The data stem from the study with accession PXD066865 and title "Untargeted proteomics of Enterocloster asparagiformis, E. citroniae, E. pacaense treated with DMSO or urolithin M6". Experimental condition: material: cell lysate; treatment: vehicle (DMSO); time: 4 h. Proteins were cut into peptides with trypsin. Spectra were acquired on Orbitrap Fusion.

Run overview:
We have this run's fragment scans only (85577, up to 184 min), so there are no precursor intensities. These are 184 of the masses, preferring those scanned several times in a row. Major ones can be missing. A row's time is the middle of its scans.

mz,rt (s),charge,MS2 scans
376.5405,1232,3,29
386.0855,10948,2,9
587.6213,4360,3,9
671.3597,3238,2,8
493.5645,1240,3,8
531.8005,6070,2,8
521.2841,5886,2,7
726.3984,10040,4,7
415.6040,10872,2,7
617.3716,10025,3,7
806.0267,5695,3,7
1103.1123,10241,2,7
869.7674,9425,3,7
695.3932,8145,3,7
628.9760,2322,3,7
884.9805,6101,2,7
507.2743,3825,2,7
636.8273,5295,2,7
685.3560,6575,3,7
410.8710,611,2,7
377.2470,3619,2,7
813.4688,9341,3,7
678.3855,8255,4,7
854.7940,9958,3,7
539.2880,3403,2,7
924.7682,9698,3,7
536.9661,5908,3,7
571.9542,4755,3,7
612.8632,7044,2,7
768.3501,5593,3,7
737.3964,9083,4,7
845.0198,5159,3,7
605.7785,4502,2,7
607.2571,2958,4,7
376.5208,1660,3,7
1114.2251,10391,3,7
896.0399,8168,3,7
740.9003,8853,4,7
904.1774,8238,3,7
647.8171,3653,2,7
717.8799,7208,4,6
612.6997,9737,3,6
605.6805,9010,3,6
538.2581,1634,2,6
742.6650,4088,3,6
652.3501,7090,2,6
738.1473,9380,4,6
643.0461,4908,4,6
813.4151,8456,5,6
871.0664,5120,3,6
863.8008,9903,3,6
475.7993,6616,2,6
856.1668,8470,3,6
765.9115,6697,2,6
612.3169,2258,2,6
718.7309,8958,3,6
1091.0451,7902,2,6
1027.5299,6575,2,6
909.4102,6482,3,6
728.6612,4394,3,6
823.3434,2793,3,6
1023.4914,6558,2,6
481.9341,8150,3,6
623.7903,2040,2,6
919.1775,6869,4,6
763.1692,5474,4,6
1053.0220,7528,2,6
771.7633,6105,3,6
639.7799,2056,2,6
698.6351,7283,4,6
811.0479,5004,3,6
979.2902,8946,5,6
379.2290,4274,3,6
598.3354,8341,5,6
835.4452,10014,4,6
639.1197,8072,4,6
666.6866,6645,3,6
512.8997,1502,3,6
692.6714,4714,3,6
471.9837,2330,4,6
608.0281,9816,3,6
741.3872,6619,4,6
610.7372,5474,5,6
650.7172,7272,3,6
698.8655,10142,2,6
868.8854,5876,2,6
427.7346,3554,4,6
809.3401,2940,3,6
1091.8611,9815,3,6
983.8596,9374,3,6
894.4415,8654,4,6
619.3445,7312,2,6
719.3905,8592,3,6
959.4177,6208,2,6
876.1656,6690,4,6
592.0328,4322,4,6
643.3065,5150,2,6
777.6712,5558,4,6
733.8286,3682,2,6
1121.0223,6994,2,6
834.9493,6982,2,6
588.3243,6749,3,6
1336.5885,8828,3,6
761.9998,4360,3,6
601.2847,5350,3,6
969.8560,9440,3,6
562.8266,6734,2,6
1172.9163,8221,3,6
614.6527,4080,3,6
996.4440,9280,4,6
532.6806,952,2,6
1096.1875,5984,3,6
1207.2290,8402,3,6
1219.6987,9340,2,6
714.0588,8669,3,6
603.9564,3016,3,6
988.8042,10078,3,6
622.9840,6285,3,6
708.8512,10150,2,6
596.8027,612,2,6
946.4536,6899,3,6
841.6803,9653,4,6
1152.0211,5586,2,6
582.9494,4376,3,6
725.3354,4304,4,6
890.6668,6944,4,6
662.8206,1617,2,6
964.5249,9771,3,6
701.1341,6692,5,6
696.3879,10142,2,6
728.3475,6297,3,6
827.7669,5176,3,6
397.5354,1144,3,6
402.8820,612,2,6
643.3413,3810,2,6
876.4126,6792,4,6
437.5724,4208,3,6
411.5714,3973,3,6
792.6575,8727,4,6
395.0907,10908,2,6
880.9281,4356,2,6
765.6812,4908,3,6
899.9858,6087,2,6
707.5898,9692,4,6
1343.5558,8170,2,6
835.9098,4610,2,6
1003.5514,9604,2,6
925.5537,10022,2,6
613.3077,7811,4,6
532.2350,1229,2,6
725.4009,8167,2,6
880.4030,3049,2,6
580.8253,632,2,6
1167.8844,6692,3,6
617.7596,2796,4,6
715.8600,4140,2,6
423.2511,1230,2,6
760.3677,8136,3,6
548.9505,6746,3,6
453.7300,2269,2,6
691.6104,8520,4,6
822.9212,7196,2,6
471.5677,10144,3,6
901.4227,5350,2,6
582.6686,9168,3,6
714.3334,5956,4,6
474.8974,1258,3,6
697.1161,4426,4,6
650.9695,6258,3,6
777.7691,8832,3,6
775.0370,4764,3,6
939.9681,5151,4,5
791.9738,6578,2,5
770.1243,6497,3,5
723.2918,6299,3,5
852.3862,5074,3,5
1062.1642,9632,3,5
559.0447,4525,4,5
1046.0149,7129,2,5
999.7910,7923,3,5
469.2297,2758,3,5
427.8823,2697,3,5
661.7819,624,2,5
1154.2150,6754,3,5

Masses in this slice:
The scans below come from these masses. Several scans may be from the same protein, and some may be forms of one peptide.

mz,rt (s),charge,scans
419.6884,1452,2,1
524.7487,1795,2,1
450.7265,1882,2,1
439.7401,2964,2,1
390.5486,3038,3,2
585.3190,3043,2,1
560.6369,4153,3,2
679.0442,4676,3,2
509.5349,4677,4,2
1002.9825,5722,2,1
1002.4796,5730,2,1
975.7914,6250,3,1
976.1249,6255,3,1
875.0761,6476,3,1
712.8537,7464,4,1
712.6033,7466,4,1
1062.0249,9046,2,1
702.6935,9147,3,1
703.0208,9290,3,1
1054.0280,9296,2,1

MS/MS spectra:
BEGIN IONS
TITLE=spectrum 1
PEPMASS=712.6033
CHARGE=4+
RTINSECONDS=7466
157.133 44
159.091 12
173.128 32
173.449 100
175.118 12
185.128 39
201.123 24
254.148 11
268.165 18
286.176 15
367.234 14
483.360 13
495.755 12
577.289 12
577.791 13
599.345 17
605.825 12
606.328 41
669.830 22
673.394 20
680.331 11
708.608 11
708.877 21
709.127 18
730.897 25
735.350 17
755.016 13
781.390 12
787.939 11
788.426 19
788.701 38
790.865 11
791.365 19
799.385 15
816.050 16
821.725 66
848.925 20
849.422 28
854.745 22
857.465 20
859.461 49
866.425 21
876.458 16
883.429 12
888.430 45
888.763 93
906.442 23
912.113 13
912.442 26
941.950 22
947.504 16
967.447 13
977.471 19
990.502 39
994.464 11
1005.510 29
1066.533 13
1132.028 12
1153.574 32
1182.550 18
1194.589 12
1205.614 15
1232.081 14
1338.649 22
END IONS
Annotated peaks:
mz,ion
157.13,a2
159.09,imm(W)
173.13,internal TV-CO
175.12,y1
185.13,b2
201.12,internal TV
268.17,b3-H2O
286.18,b3
367.23,b4-H2O
495.76,y8++
577.29,y9++
577.79,y9++ isotope
669.83,y11++
673.39,y5
735.35,y12++
755.02,y19+++
788.43,y6
788.70,y20+++
790.87,y13-NH3++
791.37,y13-NH3++ isotope
799.39,y13++
821.73,y21+++
848.93,y14++
849.42,y14++ isotope
854.75,y22+++
859.46,y7
876.46,b9-H2O
888.43,y23+++
888.76,y23+++ isotope
912.11,y24+++
912.44,y24+++ isotope
941.95,y15++
947.50,b10-H2O
977.47,y16++
990.50,y8
1132.03,y19++
1153.57,y9
1182.55,y20++
1232.08,y21++
1338.65,y11
Possible sequences: {"IATVVTGDHAWVQMGQYMADQLKER": 0.99}

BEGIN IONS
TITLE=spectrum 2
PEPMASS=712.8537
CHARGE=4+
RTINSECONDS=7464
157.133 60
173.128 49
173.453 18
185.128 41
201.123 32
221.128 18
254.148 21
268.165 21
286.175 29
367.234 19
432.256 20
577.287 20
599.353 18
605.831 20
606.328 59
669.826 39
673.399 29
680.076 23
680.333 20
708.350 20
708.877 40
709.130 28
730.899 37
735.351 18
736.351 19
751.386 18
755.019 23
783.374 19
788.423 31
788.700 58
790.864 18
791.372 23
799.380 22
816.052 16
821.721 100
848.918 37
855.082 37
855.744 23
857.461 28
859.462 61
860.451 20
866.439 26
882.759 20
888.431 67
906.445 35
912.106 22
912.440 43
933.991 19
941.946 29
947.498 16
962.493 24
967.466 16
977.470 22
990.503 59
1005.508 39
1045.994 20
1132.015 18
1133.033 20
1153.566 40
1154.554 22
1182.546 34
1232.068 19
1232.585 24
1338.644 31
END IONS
Annotated peaks:
mz,ion
157.13,a2
173.13,internal TV-CO
185.13,b2
201.12,internal TV
268.17,b3-H2O
286.18,b3
367.23,b4-H2O
432.26,y3
577.29,y9++
669.83,y11++
673.40,y5
708.35,parent-NH3++++
735.35,y12++
755.02,y19+++
788.42,y6
788.70,y20+++
790.86,y13-NH3++
791.37,y13-NH3++ isotope
799.38,y13++
821.72,y21+++
848.92,y14++
859.46,y7
888.43,y23+++
912.11,y24+++
912.44,y24+++ isotope
941.95,y15++
947.50,b10-H2O
977.47,y16++
990.50,y8
1045.99,y17++
1132.02,y19++
1153.57,y9
1182.55,y20++
1232.07,y21++
1338.64,y11
Possible sequences: {"IATVVTGDHAWVQMGQYMADQLKER via the M+1 peak": 0.99}

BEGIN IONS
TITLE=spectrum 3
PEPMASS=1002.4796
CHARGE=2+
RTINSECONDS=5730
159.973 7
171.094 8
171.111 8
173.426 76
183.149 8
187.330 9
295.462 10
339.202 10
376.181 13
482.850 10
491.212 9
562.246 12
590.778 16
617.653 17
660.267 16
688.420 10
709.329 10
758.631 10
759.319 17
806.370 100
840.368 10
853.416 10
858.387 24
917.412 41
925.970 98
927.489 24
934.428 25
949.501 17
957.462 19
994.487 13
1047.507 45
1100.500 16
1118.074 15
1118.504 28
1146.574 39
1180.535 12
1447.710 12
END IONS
Annotated peaks:
mz,ion
171.11,b2
339.20,internal IQP
376.18,y3
491.21,y4
562.25,y5
660.27,internal PFADND
709.33,y6
759.32,b7
806.37,y7
840.37,b8-H2O
858.39,b8
917.41,y16++
934.43,y8
957.46,b9
1047.51,y9
1146.57,y10
1447.71,y13
Possible sequences: {"VAEQESDVVIQPFADNDK": 0.99}

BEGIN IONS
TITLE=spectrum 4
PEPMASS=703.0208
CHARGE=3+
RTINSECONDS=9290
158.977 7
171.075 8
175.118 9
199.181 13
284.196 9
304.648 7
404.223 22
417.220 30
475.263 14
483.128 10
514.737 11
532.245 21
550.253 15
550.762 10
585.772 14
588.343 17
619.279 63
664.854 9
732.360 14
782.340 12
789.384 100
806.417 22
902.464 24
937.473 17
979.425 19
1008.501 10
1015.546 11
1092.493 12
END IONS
Annotated peaks:
mz,ion
175.12,y1
284.20,internal LGL
417.22,y4
532.25,y5
619.28,y6
732.36,y7
789.38,y8
902.46,y9
979.43,b9
1015.55,y10
1092.49,b10
Possible sequences: {"MYDDNGLGLILLGLSN(+0.98)GGQR": 0.90}

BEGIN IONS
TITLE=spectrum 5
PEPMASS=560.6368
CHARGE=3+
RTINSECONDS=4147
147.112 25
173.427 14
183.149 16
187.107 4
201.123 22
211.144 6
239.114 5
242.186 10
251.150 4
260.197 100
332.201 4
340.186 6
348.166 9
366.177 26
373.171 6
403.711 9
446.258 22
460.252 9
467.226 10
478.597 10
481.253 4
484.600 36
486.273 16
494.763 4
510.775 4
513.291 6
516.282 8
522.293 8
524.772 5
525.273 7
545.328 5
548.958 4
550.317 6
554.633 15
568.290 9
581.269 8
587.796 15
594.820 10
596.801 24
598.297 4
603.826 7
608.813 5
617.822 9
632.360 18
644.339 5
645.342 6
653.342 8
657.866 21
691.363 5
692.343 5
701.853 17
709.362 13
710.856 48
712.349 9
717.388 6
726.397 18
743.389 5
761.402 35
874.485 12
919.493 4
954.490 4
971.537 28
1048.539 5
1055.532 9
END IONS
Annotated peaks:
mz,ion
147.11,y1
183.15,internal PI-CO
187.11,internal SV
201.12,a2
211.14,internal PI
239.11,internal HT
242.19,y2-H2O
251.15,internal LH
260.20,y2
340.19,internal PIE
348.17,b3-H2O
366.18,b3
373.17,internal SVAD
403.71,b7++
446.26,y4
460.25,b8++
467.23,b4
481.25,internal HTNK
484.60,y13+++
486.27,y9++
522.29,y14+++
524.77,b9++
545.33,y5
550.32,y10++
554.63,parent-H2O+++
568.29,b10++
581.27,b5
608.81,b11-H2O++
617.82,b11++
632.36,y6
644.34,b12-H2O++
653.34,b12++
657.87,y12++
701.85,b13-H2O++
709.36,b6
710.86,b13++
717.39,y13-H2O++
726.40,y13++
743.39,y7-H2O
761.40,y7
874.49,y8
919.49,b8
971.54,y9
1048.54,b9
Possible sequences: {"DLHTNKPIESVADLK": 0.99}

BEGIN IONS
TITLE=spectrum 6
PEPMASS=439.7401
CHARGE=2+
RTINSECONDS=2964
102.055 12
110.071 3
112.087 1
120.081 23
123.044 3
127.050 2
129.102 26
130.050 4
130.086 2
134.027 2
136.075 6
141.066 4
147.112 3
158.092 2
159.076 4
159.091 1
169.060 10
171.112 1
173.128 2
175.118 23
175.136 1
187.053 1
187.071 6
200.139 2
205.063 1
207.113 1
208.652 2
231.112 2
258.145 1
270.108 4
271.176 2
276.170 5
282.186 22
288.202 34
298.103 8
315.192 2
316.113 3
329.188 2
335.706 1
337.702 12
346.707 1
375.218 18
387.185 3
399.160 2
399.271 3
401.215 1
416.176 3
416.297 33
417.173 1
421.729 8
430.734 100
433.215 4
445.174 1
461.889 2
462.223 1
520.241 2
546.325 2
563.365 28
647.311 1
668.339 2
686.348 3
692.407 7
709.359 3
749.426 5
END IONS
Annotated peaks:
mz,ion
102.06,a1
112.09,imm(R-NH3)
120.08,imm(F)
158.09,y1-NH3
159.08,a2
169.06,b2-H2O
175.12,y1
187.07,b2
271.18,y2-NH3
276.17,internal FK
282.19,y4++
288.20,y2
298.10,b3-H2O
316.11,b3
337.70,y5-H2O++
346.71,y5++
375.22,y6++
399.27,y3-NH3
416.30,y3
430.73,parent-H2O++
445.17,b4-H2O
563.37,y4
686.35,b6-H2O
692.41,y5
749.43,y6
Possible sequences: {"EGEFKLR": 0.99}

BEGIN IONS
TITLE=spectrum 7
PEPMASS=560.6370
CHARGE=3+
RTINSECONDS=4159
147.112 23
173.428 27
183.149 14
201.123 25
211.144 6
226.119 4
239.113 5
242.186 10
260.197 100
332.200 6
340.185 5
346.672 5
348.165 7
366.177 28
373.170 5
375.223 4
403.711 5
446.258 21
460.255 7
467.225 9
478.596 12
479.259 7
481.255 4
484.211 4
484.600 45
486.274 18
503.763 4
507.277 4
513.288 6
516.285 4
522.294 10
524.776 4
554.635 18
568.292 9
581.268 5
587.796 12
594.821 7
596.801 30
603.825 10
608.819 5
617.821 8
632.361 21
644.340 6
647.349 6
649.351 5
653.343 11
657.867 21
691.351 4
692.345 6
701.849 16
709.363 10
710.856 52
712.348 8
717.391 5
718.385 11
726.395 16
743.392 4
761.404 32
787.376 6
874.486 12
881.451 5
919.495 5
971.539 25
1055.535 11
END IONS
Same precursor as scan 5 and at about the same time. Shared peaks include that scan's y7, y8, y9, y9++, y12++, y13++, y13+++ and y14+++.
Annotated peaks:
mz,ion
147.11,y1
183.15,internal PI-CO
201.12,a2
211.14,internal PI
239.11,internal HT
242.19,y2-H2O
260.20,y2
340.19,internal PIE
346.67,b6-NH3++
348.17,b3-H2O
366.18,b3
373.17,internal SVAD
375.22,y3
403.71,b7++
446.26,y4
460.26,b8++
467.23,b4
481.26,internal HTNK
484.60,y13+++
486.27,y9++
522.29,y14+++
524.78,b9++
554.64,parent-H2O+++
568.29,b10++
581.27,b5
608.82,b11-H2O++
617.82,b11++
632.36,y6
644.34,b12-H2O++
649.35,y12-NH3++
653.34,b12++
657.87,y12++
691.35,b6-H2O
701.85,b13-H2O++
709.36,b6
710.86,b13++
717.39,y13-H2O++
726.40,y13++
743.39,y7-H2O
761.40,y7
874.49,y8
919.50,b8
971.54,y9
Possible sequences: {"DLHTNKPIESVADLK": 0.99}

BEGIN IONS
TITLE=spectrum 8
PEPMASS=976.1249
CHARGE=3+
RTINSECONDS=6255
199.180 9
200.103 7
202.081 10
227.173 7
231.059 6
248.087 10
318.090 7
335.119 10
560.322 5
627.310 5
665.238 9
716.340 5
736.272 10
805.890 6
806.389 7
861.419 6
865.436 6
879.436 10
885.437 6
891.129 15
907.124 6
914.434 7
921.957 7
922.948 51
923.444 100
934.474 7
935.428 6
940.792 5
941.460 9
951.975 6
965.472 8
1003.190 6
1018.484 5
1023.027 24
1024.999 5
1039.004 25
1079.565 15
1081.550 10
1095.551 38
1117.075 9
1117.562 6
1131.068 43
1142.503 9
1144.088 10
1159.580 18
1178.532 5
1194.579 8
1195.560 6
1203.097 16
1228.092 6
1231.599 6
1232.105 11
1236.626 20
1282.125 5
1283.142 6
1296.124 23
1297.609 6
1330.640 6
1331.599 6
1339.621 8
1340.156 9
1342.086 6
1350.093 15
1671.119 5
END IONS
Annotated peaks:
mz,ion
199.18,a2
202.08,internal GSG
227.17,b2
231.06,y2-NH3
248.09,y2
318.09,y3-NH3
335.12,y3
665.24,y7
736.27,y8
921.96,b16++
965.47,b17++
1039.00,b18++
1095.55,b19++
1131.07,b20++
1142.50,y21++
1159.58,b21++
1194.58,b22-NH3++
1203.10,b22++
1231.60,b23++
1232.11,b23++ isotope
1296.12,b24++
1330.64,b25-H2O++
1339.62,b25++
1350.09,y25++
Possible sequences: {"LLSEQAGPDRDRNLYNSFLAGSGESND via the M+1 peak": 0.90}

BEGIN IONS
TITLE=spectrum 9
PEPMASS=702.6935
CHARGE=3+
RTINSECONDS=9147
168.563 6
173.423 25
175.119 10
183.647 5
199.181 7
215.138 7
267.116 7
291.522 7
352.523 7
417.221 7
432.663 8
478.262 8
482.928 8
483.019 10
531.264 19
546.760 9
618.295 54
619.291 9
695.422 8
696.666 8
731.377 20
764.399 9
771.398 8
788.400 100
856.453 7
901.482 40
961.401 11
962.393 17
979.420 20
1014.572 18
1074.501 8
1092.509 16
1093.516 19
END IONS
Compared with scan 4, the neutral mass is about 0.98 Da lighter. Recurring here: that scan's b9, b10, y1 and y4. Moved by the same mass: that scan's y5 to 531.26, y6 to 618.30, y7 to 731.38, y8 to 788.40, y9 to 901.48.
Annotated peaks:
mz,ion
175.12,y1
267.12,a2
417.22,y4
531.26,y5
618.30,y6
731.38,y7
788.40,y8
901.48,y9
961.40,b9-H2O
962.39,b9-NH3
979.42,b9
1014.57,y10
1074.50,b10-H2O
1092.51,b10
1093.52,b10 isotope
Possible sequences: {"MYDDNGLGLILLGLSNGGQR": 0.90}

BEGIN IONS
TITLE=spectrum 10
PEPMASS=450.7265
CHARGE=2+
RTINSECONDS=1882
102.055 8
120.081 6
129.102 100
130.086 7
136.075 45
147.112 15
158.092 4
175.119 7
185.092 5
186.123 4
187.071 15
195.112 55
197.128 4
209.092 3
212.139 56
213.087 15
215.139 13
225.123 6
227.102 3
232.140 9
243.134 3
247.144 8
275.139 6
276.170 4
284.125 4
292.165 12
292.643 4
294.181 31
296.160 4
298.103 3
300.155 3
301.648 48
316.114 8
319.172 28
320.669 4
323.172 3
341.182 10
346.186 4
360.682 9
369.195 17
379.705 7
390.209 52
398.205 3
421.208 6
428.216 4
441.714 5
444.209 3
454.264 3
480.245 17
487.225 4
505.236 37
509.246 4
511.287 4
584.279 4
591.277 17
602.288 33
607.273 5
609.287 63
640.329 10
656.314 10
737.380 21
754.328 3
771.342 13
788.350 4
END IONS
Annotated peaks:
mz,ion
102.06,imm(E)
120.08,imm(F)
129.10,y1-H2O
130.09,y1-NH3
136.08,imm(Y)
147.11,y1
275.14,b2-NH3
276.17,y2-H2O
292.17,b2
294.18,y2
298.10,internal EGE-H2O
316.11,internal EGE
360.68,y6-NH3++
369.20,y6++
421.21,b3
444.21,internal KEGE
480.25,y4
591.28,y5-H2O
607.27,b5
609.29,y5
737.38,y6
Possible sequences: {"YKEGEFK": 0.99}

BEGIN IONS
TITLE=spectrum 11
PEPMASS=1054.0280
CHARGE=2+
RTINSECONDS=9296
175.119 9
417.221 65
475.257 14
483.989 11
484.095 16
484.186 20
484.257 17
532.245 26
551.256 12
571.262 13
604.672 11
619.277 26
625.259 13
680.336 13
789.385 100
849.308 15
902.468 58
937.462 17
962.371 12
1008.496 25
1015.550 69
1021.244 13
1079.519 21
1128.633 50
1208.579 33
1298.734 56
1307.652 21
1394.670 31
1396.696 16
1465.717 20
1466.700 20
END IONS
The same neutral mass as scan 4, at another charge and at about the same time. Recurring here: that scan's y1, y4, y5, y6, y8, y9 and y10.
Annotated peaks:
mz,ion
175.12,y1
417.22,y4
532.25,y5
619.28,y6
789.39,y8
849.31,b8-NH3
902.47,y9
1015.55,y10
1128.63,y11
1298.73,y13
Possible sequences: {"MYDDNGLGLILLGLSN(+0.98)GGQR": 0.90}

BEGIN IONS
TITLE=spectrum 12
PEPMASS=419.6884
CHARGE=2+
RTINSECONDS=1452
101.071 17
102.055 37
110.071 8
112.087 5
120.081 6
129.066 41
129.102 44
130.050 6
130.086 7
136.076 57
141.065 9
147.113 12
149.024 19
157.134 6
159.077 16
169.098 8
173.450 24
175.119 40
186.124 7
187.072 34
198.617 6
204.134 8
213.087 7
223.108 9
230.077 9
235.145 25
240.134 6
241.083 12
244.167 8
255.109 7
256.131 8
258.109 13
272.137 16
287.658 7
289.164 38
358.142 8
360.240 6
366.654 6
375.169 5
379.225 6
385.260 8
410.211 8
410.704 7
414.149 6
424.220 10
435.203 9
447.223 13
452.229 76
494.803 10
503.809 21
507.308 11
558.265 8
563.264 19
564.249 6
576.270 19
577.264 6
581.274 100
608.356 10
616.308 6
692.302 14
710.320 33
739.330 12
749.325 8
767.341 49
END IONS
Annotated peaks:
mz,ion
101.07,a2
102.06,imm(E)
112.09,imm(R-NH3)
129.07,b2
136.08,imm(Y)
159.08,internal GE-CO
175.12,y1
187.07,internal GE
258.11,b3
272.14,y2-NH3
289.16,y2
375.17,y6-H2O++
435.20,y3-NH3
452.23,y3
563.26,y4-H2O
564.25,y4-NH3
581.27,y4
692.30,y5-H2O
710.32,y5
749.33,y6-H2O
767.34,y6
Possible sequences: {"AGEEYNR": 0.99}

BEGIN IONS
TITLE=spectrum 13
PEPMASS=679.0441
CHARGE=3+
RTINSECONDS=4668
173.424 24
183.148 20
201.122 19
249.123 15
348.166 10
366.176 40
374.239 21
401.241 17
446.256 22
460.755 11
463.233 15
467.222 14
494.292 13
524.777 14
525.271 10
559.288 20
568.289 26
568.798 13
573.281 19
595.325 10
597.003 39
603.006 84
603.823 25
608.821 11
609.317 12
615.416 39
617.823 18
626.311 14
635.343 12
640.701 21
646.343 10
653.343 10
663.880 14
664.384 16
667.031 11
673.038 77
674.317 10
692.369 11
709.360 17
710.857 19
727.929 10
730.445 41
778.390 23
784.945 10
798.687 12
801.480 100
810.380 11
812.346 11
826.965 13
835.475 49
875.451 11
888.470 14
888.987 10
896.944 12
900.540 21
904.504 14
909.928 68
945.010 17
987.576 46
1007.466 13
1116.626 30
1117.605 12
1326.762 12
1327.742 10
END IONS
Relative to scan 7, this peptide measures about 355.22 Da heavier. The peaks in common include that scan's b3, b4, b6, b9++, b10++, b11++, b12++ and b13++. Shifted by that mass: that scan's y2 to 615.42 (y5 here), y3 to 730.45 (y6 here), y4 to 801.48 (y7 here), y6 to 987.58 (y9 here), y7 to 1116.63 (y10 here).
Annotated peaks:
mz,ion
201.12,a2
348.17,b3-H2O
366.18,b3
374.24,y3
401.24,y7++
467.22,b4
494.29,y9++
524.78,b9++
559.29,b10-H2O++
568.29,b10++
603.01,y16+++
608.82,b11-H2O++
609.32,b11-NH3++
615.42,y5
617.82,b11++
640.70,y17+++
653.34,b12++
663.88,y12++
664.38,y12++ isotope
673.04,parent-H2O+++
709.36,b6
710.86,b13++
727.93,y13++
730.45,y6
784.95,y14++
801.48,y7
826.97,y15-NH3++
835.48,y15++
888.47,b16++
900.54,y8
945.01,b17++
987.58,y9
1116.63,y10
1326.76,y12
Possible sequences: {"DLHTNKPIESVADLKNLK": 0.90, "DLHTNKPIESVADLKNIK": 0.10}
The I/L forms fit the peaks equally well.

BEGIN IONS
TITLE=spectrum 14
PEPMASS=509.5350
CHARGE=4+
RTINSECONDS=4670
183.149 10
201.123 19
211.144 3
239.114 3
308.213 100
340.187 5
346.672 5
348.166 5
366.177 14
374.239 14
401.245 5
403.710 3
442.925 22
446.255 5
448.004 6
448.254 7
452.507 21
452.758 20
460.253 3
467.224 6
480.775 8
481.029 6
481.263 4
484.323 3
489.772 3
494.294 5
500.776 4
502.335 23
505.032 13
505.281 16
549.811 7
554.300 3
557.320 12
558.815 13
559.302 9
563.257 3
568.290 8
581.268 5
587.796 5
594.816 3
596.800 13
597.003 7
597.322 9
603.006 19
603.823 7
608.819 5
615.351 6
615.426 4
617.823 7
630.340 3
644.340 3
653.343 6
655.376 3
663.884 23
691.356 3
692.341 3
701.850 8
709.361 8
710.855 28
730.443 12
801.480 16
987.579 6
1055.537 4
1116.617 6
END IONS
The same neutral mass as scan 13, in a different charge state and at about the same time. Shared peaks include that scan's y6, y7, y7++, y9, y9++, y10, y12++ and y16+++.
Annotated peaks:
mz,ion
183.15,internal PI-CO
201.12,a2
211.14,internal PI
239.11,internal HT
308.21,y5++
340.19,internal PIE
346.67,b6-NH3++
348.17,b3-H2O
366.18,b3
374.24,y3
401.25,y7++
403.71,b7++
442.93,y12+++
452.51,y16++++
452.76,y16++++ isotope
460.25,b8++
467.22,b4
480.78,y17++++
481.03,y17++++ isotope
484.32,y4-H2O
494.29,y9++
502.34,y4
505.03,parent-H2O++++
505.28,parent-NH3++++
549.81,y10-H2O++
557.32,y15+++
558.82,y10++
563.26,b5-H2O
568.29,b10++
581.27,b5
597.32,internal PIESVA
603.01,y16+++
608.82,b11-H2O++
615.35,y11++
617.82,b11++
630.34,b17+++
644.34,b12-H2O++
653.34,b12++
655.38,y12-NH3++
663.88,y12++
691.36,b6-H2O
692.34,b6-NH3
701.85,b13-H2O++
709.36,b6
710.86,b13++
730.44,y6
801.48,y7
987.58,y9
1116.62,y10
Possible sequences: {"DLHTNKPIESVADLKNLK": 0.90, "DLHTNKPIESVADLKNIK": 0.10}
The I/L forms fit the peaks equally well.

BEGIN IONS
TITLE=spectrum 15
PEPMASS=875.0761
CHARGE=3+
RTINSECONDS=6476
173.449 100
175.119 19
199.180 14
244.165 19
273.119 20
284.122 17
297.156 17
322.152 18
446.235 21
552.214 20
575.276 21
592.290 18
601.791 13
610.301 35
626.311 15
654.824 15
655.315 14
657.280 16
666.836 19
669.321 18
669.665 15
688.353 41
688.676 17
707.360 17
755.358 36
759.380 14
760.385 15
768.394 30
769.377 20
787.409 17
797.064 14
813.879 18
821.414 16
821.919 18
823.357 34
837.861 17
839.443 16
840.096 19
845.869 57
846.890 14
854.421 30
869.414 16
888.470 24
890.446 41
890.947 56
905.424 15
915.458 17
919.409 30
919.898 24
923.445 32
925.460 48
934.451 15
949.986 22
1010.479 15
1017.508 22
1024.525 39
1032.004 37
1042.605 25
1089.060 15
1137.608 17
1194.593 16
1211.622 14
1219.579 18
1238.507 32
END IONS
Annotated peaks:
mz,ion
175.12,y1
273.12,b4
322.15,y2
552.21,y4
669.32,b8-H2O
768.39,b9-H2O
823.36,y7
845.87,y16++
915.46,b10-H2O
919.41,y17++
1238.51,y11
Possible sequences: {"SGGAIEATVFPGGQLGNDEGTIDDM(+15.99)R": 0.85, "none of these": 0.15}

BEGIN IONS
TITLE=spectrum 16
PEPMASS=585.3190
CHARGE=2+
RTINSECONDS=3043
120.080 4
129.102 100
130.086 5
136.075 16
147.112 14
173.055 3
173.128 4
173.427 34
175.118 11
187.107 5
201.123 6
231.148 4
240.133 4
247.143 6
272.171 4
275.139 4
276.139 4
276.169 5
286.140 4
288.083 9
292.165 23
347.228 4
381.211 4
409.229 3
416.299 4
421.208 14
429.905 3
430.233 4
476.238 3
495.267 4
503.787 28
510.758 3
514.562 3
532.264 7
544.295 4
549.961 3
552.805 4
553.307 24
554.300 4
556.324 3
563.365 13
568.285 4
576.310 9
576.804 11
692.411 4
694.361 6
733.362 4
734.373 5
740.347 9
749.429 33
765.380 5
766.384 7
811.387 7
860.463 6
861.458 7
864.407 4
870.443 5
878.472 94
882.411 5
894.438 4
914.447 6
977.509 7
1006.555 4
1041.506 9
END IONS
Against scan 10, this peptide measures about 269.18 Da heavier. Shared peaks include that scan's b2 and b3. Shifted by that mass, divided by the ion's charge: scan 10's y1 to 416.30 (y3 here), y2 to 563.37 (y4 here), y4 to 749.43 (y6 here), y5 to 878.47 (y7 here), y6++ to 503.79 (y8++ here).
Annotated peaks:
mz,ion
120.08,imm(F)
136.08,imm(Y)
175.12,y1
275.14,b2-NH3
276.17,internal FK
292.17,b2
416.30,y3
421.21,b3
503.79,y8++
563.37,y4
576.31,parent-H2O++
576.80,parent-NH3++
692.41,y5
749.43,y6
860.46,y7-H2O
878.47,y7
977.51,b8-H2O
Possible sequences: {"YKEGEFKLR": 0.99}

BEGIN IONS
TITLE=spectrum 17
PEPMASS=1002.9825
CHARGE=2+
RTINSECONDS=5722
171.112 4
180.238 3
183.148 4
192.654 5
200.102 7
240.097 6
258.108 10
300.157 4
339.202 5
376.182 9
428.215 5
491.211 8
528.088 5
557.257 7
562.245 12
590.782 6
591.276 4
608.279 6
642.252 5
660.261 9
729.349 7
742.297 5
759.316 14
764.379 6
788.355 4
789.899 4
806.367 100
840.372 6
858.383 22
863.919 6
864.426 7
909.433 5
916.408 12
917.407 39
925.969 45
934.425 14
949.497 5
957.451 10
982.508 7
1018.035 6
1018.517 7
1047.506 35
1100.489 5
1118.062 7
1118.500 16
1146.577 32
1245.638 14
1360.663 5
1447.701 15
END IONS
Annotated peaks:
mz,ion
171.11,b2
240.10,internal EQ-H2O
258.11,internal EQ
300.16,b3
339.20,internal IQP
376.18,y3
428.22,b4
491.21,y4
557.26,b5
562.25,y5
660.26,internal PFADND
742.30,b7-NH3
759.32,b7
788.36,y7-H2O
806.37,y7
840.37,b8-H2O
858.38,b8
916.41,y8-H2O
917.41,y8-NH3
934.43,y8
957.45,b9
1047.51,y9
1146.58,y10
1245.64,y11
1360.66,y12
1447.70,y13
Possible sequences: {"VAEQESDVVIQPFADNDK via the M+1 peak": 0.99}

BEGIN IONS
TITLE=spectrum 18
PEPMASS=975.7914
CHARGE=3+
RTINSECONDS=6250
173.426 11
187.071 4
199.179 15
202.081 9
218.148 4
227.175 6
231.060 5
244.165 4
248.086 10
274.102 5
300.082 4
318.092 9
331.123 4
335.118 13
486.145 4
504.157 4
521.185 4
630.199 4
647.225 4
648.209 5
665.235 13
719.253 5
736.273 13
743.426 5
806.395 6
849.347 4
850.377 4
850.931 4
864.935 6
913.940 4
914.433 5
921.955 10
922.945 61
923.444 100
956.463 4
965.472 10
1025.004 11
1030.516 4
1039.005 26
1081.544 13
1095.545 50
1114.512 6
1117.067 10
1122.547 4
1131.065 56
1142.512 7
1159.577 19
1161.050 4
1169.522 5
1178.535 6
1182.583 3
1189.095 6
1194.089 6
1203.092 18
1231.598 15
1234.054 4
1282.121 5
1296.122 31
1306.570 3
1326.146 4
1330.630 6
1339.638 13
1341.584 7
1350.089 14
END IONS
Annotated peaks:
mz,ion
187.07,internal GE
199.18,a2
202.08,internal NS
227.18,b2
231.06,y2-NH3
248.09,y2
274.10,internal SGE
318.09,y3-NH3
331.12,internal ESN
335.12,y3
504.16,y5-NH3
521.19,y5
647.23,y7-H2O
648.21,y7-NH3
665.24,y7
736.27,y8
849.35,y9
864.94,b15++
921.96,b16++
956.46,b17-H2O++
965.47,b17++
1039.01,b18++
1095.55,b19++
1122.55,b20-NH3++
1131.07,b20++
1142.51,y21++
1159.58,b21++
1169.52,y22-NH3++
1194.09,b22-H2O++
1203.09,b22++
1231.60,b23++
1296.12,b24++
1306.57,y24++
1330.63,b25-H2O++
1339.64,b25++
1341.58,y25-NH3++
1350.09,y25++
Possible sequences: {"LLSEQAGPDRDRNLYNSFLAGSGESND": 0.99}

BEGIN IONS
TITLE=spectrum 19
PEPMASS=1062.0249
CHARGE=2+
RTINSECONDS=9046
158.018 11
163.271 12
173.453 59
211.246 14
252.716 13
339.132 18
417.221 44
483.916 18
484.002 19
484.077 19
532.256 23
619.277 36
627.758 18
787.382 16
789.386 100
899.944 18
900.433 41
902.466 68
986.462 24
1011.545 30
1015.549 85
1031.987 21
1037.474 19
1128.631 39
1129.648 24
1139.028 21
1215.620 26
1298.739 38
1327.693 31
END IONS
Compared with scan 11, this peptide measures about 15.99 Da heavier. The peaks in common include that scan's y4, y6, y8, y9, y10, y11 and y13.
Annotated peaks:
mz,ion
417.22,y4
619.28,y6
789.39,y8
902.47,y9
1015.55,y10
1128.63,y11
1298.74,y13
1327.69,b13-CH4SO
Possible sequences: {"M(+15.99)YDDNGLGLILLGLSN(+0.98)GGQR": 0.90}

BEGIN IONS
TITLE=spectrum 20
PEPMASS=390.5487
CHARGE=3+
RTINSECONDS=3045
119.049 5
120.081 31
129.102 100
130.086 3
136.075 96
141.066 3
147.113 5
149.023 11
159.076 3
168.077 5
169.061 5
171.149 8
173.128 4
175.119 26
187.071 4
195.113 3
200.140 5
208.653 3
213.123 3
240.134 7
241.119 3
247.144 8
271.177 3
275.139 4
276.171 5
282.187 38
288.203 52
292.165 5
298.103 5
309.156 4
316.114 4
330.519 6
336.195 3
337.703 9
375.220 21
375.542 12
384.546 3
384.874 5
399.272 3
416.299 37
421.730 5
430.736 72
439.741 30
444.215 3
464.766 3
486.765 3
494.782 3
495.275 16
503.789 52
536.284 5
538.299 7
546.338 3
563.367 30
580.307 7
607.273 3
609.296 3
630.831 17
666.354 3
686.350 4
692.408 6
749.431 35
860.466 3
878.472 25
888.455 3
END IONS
Same neutral mass as scan 16, at another charge and at about the same time. Shared peaks include that scan's b2, y1, y3, y4, y5, y6, y7 and y8++.
Annotated peaks:
mz,ion
120.08,imm(F)
136.08,imm(Y)
159.08,internal EG-CO
169.06,internal EG-H2O
175.12,y1
187.07,internal EG
200.14,y3-NH3++
208.65,y3++
271.18,y2-NH3
275.14,b2-NH3
276.17,internal FK
282.19,y4++
288.20,y2
292.17,b2
298.10,internal EGE-H2O
316.11,internal EGE
336.20,y8+++
337.70,y5-H2O++
375.22,y6++
384.55,parent-H2O+++
384.87,parent-NH3+++
399.27,y3-NH3
416.30,y3
430.74,y7-H2O++
439.74,y7++
494.78,y8-H2O++
495.28,y8-NH3++
503.79,y8++
546.34,y4-NH3
563.37,y4
607.27,b5
692.41,y5
749.43,y6
860.47,y7-H2O
878.47,y7
Possible sequences: {"YKEGEFKLR": 0.99}

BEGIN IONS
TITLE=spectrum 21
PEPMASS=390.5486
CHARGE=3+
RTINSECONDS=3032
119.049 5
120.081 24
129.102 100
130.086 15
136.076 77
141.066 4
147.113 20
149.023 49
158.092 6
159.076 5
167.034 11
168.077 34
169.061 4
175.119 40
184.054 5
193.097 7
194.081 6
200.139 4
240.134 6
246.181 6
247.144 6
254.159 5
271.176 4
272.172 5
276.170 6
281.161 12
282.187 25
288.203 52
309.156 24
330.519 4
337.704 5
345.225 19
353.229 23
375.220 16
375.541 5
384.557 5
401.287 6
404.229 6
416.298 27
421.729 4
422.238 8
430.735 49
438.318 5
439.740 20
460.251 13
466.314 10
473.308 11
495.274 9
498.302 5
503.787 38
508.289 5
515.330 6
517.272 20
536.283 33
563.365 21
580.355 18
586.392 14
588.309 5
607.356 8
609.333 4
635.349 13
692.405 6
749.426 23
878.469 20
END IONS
The same precursor as scan 20 and at about the same time. Recurring here: scan 20's y4, y4++, y5, y6, y6++, y7, y7++ and y8++.
Annotated peaks:
mz,ion
120.08,imm(F)
136.08,imm(Y)
158.09,y1-NH3
175.12,y1
200.14,y3-NH3++
271.18,y2-NH3
276.17,internal FK
282.19,y4++
288.20,y2
337.70,y5-H2O++
375.22,y6++
416.30,y3
430.74,y7-H2O++
439.74,y7++
495.27,y8-NH3++
503.79,y8++
563.37,y4
692.41,y5
749.43,y6
878.47,y7
Possible sequences: {"YKEGEFKLR": 0.99}

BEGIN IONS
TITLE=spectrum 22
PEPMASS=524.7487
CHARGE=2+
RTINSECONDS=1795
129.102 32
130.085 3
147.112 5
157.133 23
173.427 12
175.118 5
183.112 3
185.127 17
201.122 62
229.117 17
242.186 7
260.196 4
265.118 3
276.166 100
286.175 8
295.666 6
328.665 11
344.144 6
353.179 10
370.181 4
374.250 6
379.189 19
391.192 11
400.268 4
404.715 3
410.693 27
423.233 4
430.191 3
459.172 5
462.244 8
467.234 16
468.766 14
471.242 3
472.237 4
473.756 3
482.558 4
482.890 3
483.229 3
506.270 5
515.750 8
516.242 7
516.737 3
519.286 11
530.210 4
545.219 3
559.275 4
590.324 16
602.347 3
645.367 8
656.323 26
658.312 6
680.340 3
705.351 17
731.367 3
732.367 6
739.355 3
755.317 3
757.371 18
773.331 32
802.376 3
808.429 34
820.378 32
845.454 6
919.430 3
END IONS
Annotated peaks:
mz,ion
175.12,y1
201.12,a2
229.12,b2
276.17,y2
295.67,y5++
344.14,b3
353.18,y6++
391.19,y3
410.69,y7++
430.19,internal DDAK
459.17,b4
467.23,y8++
519.29,y4
530.21,b5
590.32,y5
705.35,y6
755.32,b7-H2O
773.33,b7
820.38,y7
Possible sequences: {"DLDDAKDTR": 0.99}

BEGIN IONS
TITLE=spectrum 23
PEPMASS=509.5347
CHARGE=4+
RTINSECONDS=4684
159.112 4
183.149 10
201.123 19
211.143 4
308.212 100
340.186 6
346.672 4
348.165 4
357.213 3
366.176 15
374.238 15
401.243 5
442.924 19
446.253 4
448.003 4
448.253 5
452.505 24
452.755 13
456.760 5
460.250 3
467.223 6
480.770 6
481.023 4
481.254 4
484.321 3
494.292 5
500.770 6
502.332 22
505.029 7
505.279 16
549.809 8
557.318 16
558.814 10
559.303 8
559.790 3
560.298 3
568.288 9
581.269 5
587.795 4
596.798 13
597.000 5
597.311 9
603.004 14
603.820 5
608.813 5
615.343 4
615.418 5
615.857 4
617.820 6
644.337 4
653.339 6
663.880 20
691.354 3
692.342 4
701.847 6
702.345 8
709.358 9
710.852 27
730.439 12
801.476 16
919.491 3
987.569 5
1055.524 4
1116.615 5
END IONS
Same neutral mass as scan 13, at another charge and at about the same time. Shared peaks include scan 13's y6, y7, y7++, y9, y9++, y10, y12++ and y16+++.
Annotated peaks:
mz,ion
183.15,internal PI-CO
201.12,a2
211.14,internal PI
308.21,y5++
340.19,internal PIE
346.67,b6-NH3++
348.17,b3-H2O
357.21,y3-NH3
366.18,b3
374.24,y3
401.24,y7++
442.92,y12+++
452.51,y16++++
452.76,y16++++ isotope
460.25,b8++
467.22,b4
484.32,y4-H2O
494.29,y9++
502.33,y4
505.03,parent-H2O++++
505.28,parent-NH3++++
549.81,y10-H2O++
557.32,y15+++
558.81,y10++
568.29,b10++
581.27,b5
603.00,y16+++
608.81,b11-H2O++
615.42,y5
617.82,b11++
644.34,b12-H2O++
653.34,b12++
663.88,y12++
691.35,b6-H2O
701.85,b13-H2O++
702.35,b13-NH3++
709.36,b6
710.85,b13++
730.44,y6
801.48,y7
919.49,b8
987.57,y9
1116.62,y10
Possible sequences: {"DLHTNKPIESVADLKNLK": 0.90, "DLHTNKPIESVADLKNIK": 0.10}
The I/L forms fit the peaks equally well.

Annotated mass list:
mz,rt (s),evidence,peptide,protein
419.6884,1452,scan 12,AGEEYNR,atpF
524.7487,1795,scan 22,DLDDAKDTR,atpF
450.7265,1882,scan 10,YKEGEFK,Tripartite ATP-independent transporter DctP family solute receptor (A0ABV2FZC0)
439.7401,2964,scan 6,EGEFKLR,Tripartite ATP-independent transporter DctP family solute receptor (A0ABV2FZC0)
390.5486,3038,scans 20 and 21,YKEGEFKLR,Tripartite ATP-independent transporter DctP family solute receptor (A0ABV2FZC0)
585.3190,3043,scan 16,YKEGEFKLR,Tripartite ATP-independent transporter DctP family solute receptor (A0ABV2FZC0)
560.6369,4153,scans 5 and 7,DLHTNKPIESVADLK,Tripartite ATP-independent transporter DctP family solute receptor (A0ABV2FZC0)
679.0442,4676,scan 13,DLHTNKPIESVADLKNLK,Tripartite ATP-independent transporter DctP family solute receptor (A0ABV2FZC0)
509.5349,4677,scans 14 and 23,DLHTNKPIESVADLKNLK,Tripartite ATP-independent transporter DctP family solute receptor (A0ABV2FZC0)
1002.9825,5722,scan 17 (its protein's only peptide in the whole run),VAEQESDVVIQPFADNDK via the M+1 peak,NAD-binding protein (A0AA41K8J7) (rests on one peptide)
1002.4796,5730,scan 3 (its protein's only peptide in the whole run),VAEQESDVVIQPFADNDK,NAD-binding protein (A0AA41K8J7) (rests on one peptide)
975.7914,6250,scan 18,LLSEQAGPDRDRNLYNSFLAGSGESND,atpF
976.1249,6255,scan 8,LLSEQAGPDRDRNLYNSFLAGSGESND via the M+1 peak,atpF
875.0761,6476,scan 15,SGGAIEATVFPGGQLGNDEGTIDDM(+15.99)R,Tripartite ATP-independent transporter DctP family solute receptor (A0ABV2FZC0)
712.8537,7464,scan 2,IATVVTGDHAWVQMGQYMADQLKER via the M+1 peak,Tripartite ATP-independent transporter DctP family solute receptor (A0ABV2FZC0)
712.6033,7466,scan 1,IATVVTGDHAWVQMGQYMADQLKER,Tripartite ATP-independent transporter DctP family solute receptor (A0ABV2FZC0)
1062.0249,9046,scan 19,M(+15.99)YDDNGLGLILLGLSN(+0.98)GGQR,Tripartite ATP-independent transporter DctP family solute receptor (A0ABV2FZC0)
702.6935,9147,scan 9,MYDDNGLGLILLGLSNGGQR,Tripartite ATP-independent transporter DctP family solute receptor (A0ABV2FZC0)
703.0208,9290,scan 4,MYDDNGLGLILLGLSN(+0.98)GGQR,Tripartite ATP-independent transporter DctP family solute receptor (A0ABV2FZC0)
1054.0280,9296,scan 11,MYDDNGLGLILLGLSN(+0.98)GGQR,Tripartite ATP-independent transporter DctP family solute receptor (A0ABV2FZC0)

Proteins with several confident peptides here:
- Scans 1, 2, 4, 5, 6, 7, 9, 10, 11, 13, 14, 15, 16, 19, 20, 21 and 23: 8 peptides of Tripartite ATP-independent transporter DctP family solute receptor (ABID13_002839, A0ABV2FZC0, Enterocloster citroniae). These scans cover residues 59-118 and 171-208 of its 368 residues.
- Scans 8, 12, 18 and 22: 3 peptides of ATP synthase subunit b (atpF, A0ABV1DHN2, Enterocloster hominis). These scans cover residues 45-53, 85-91 and 137-163 of its 163 residues.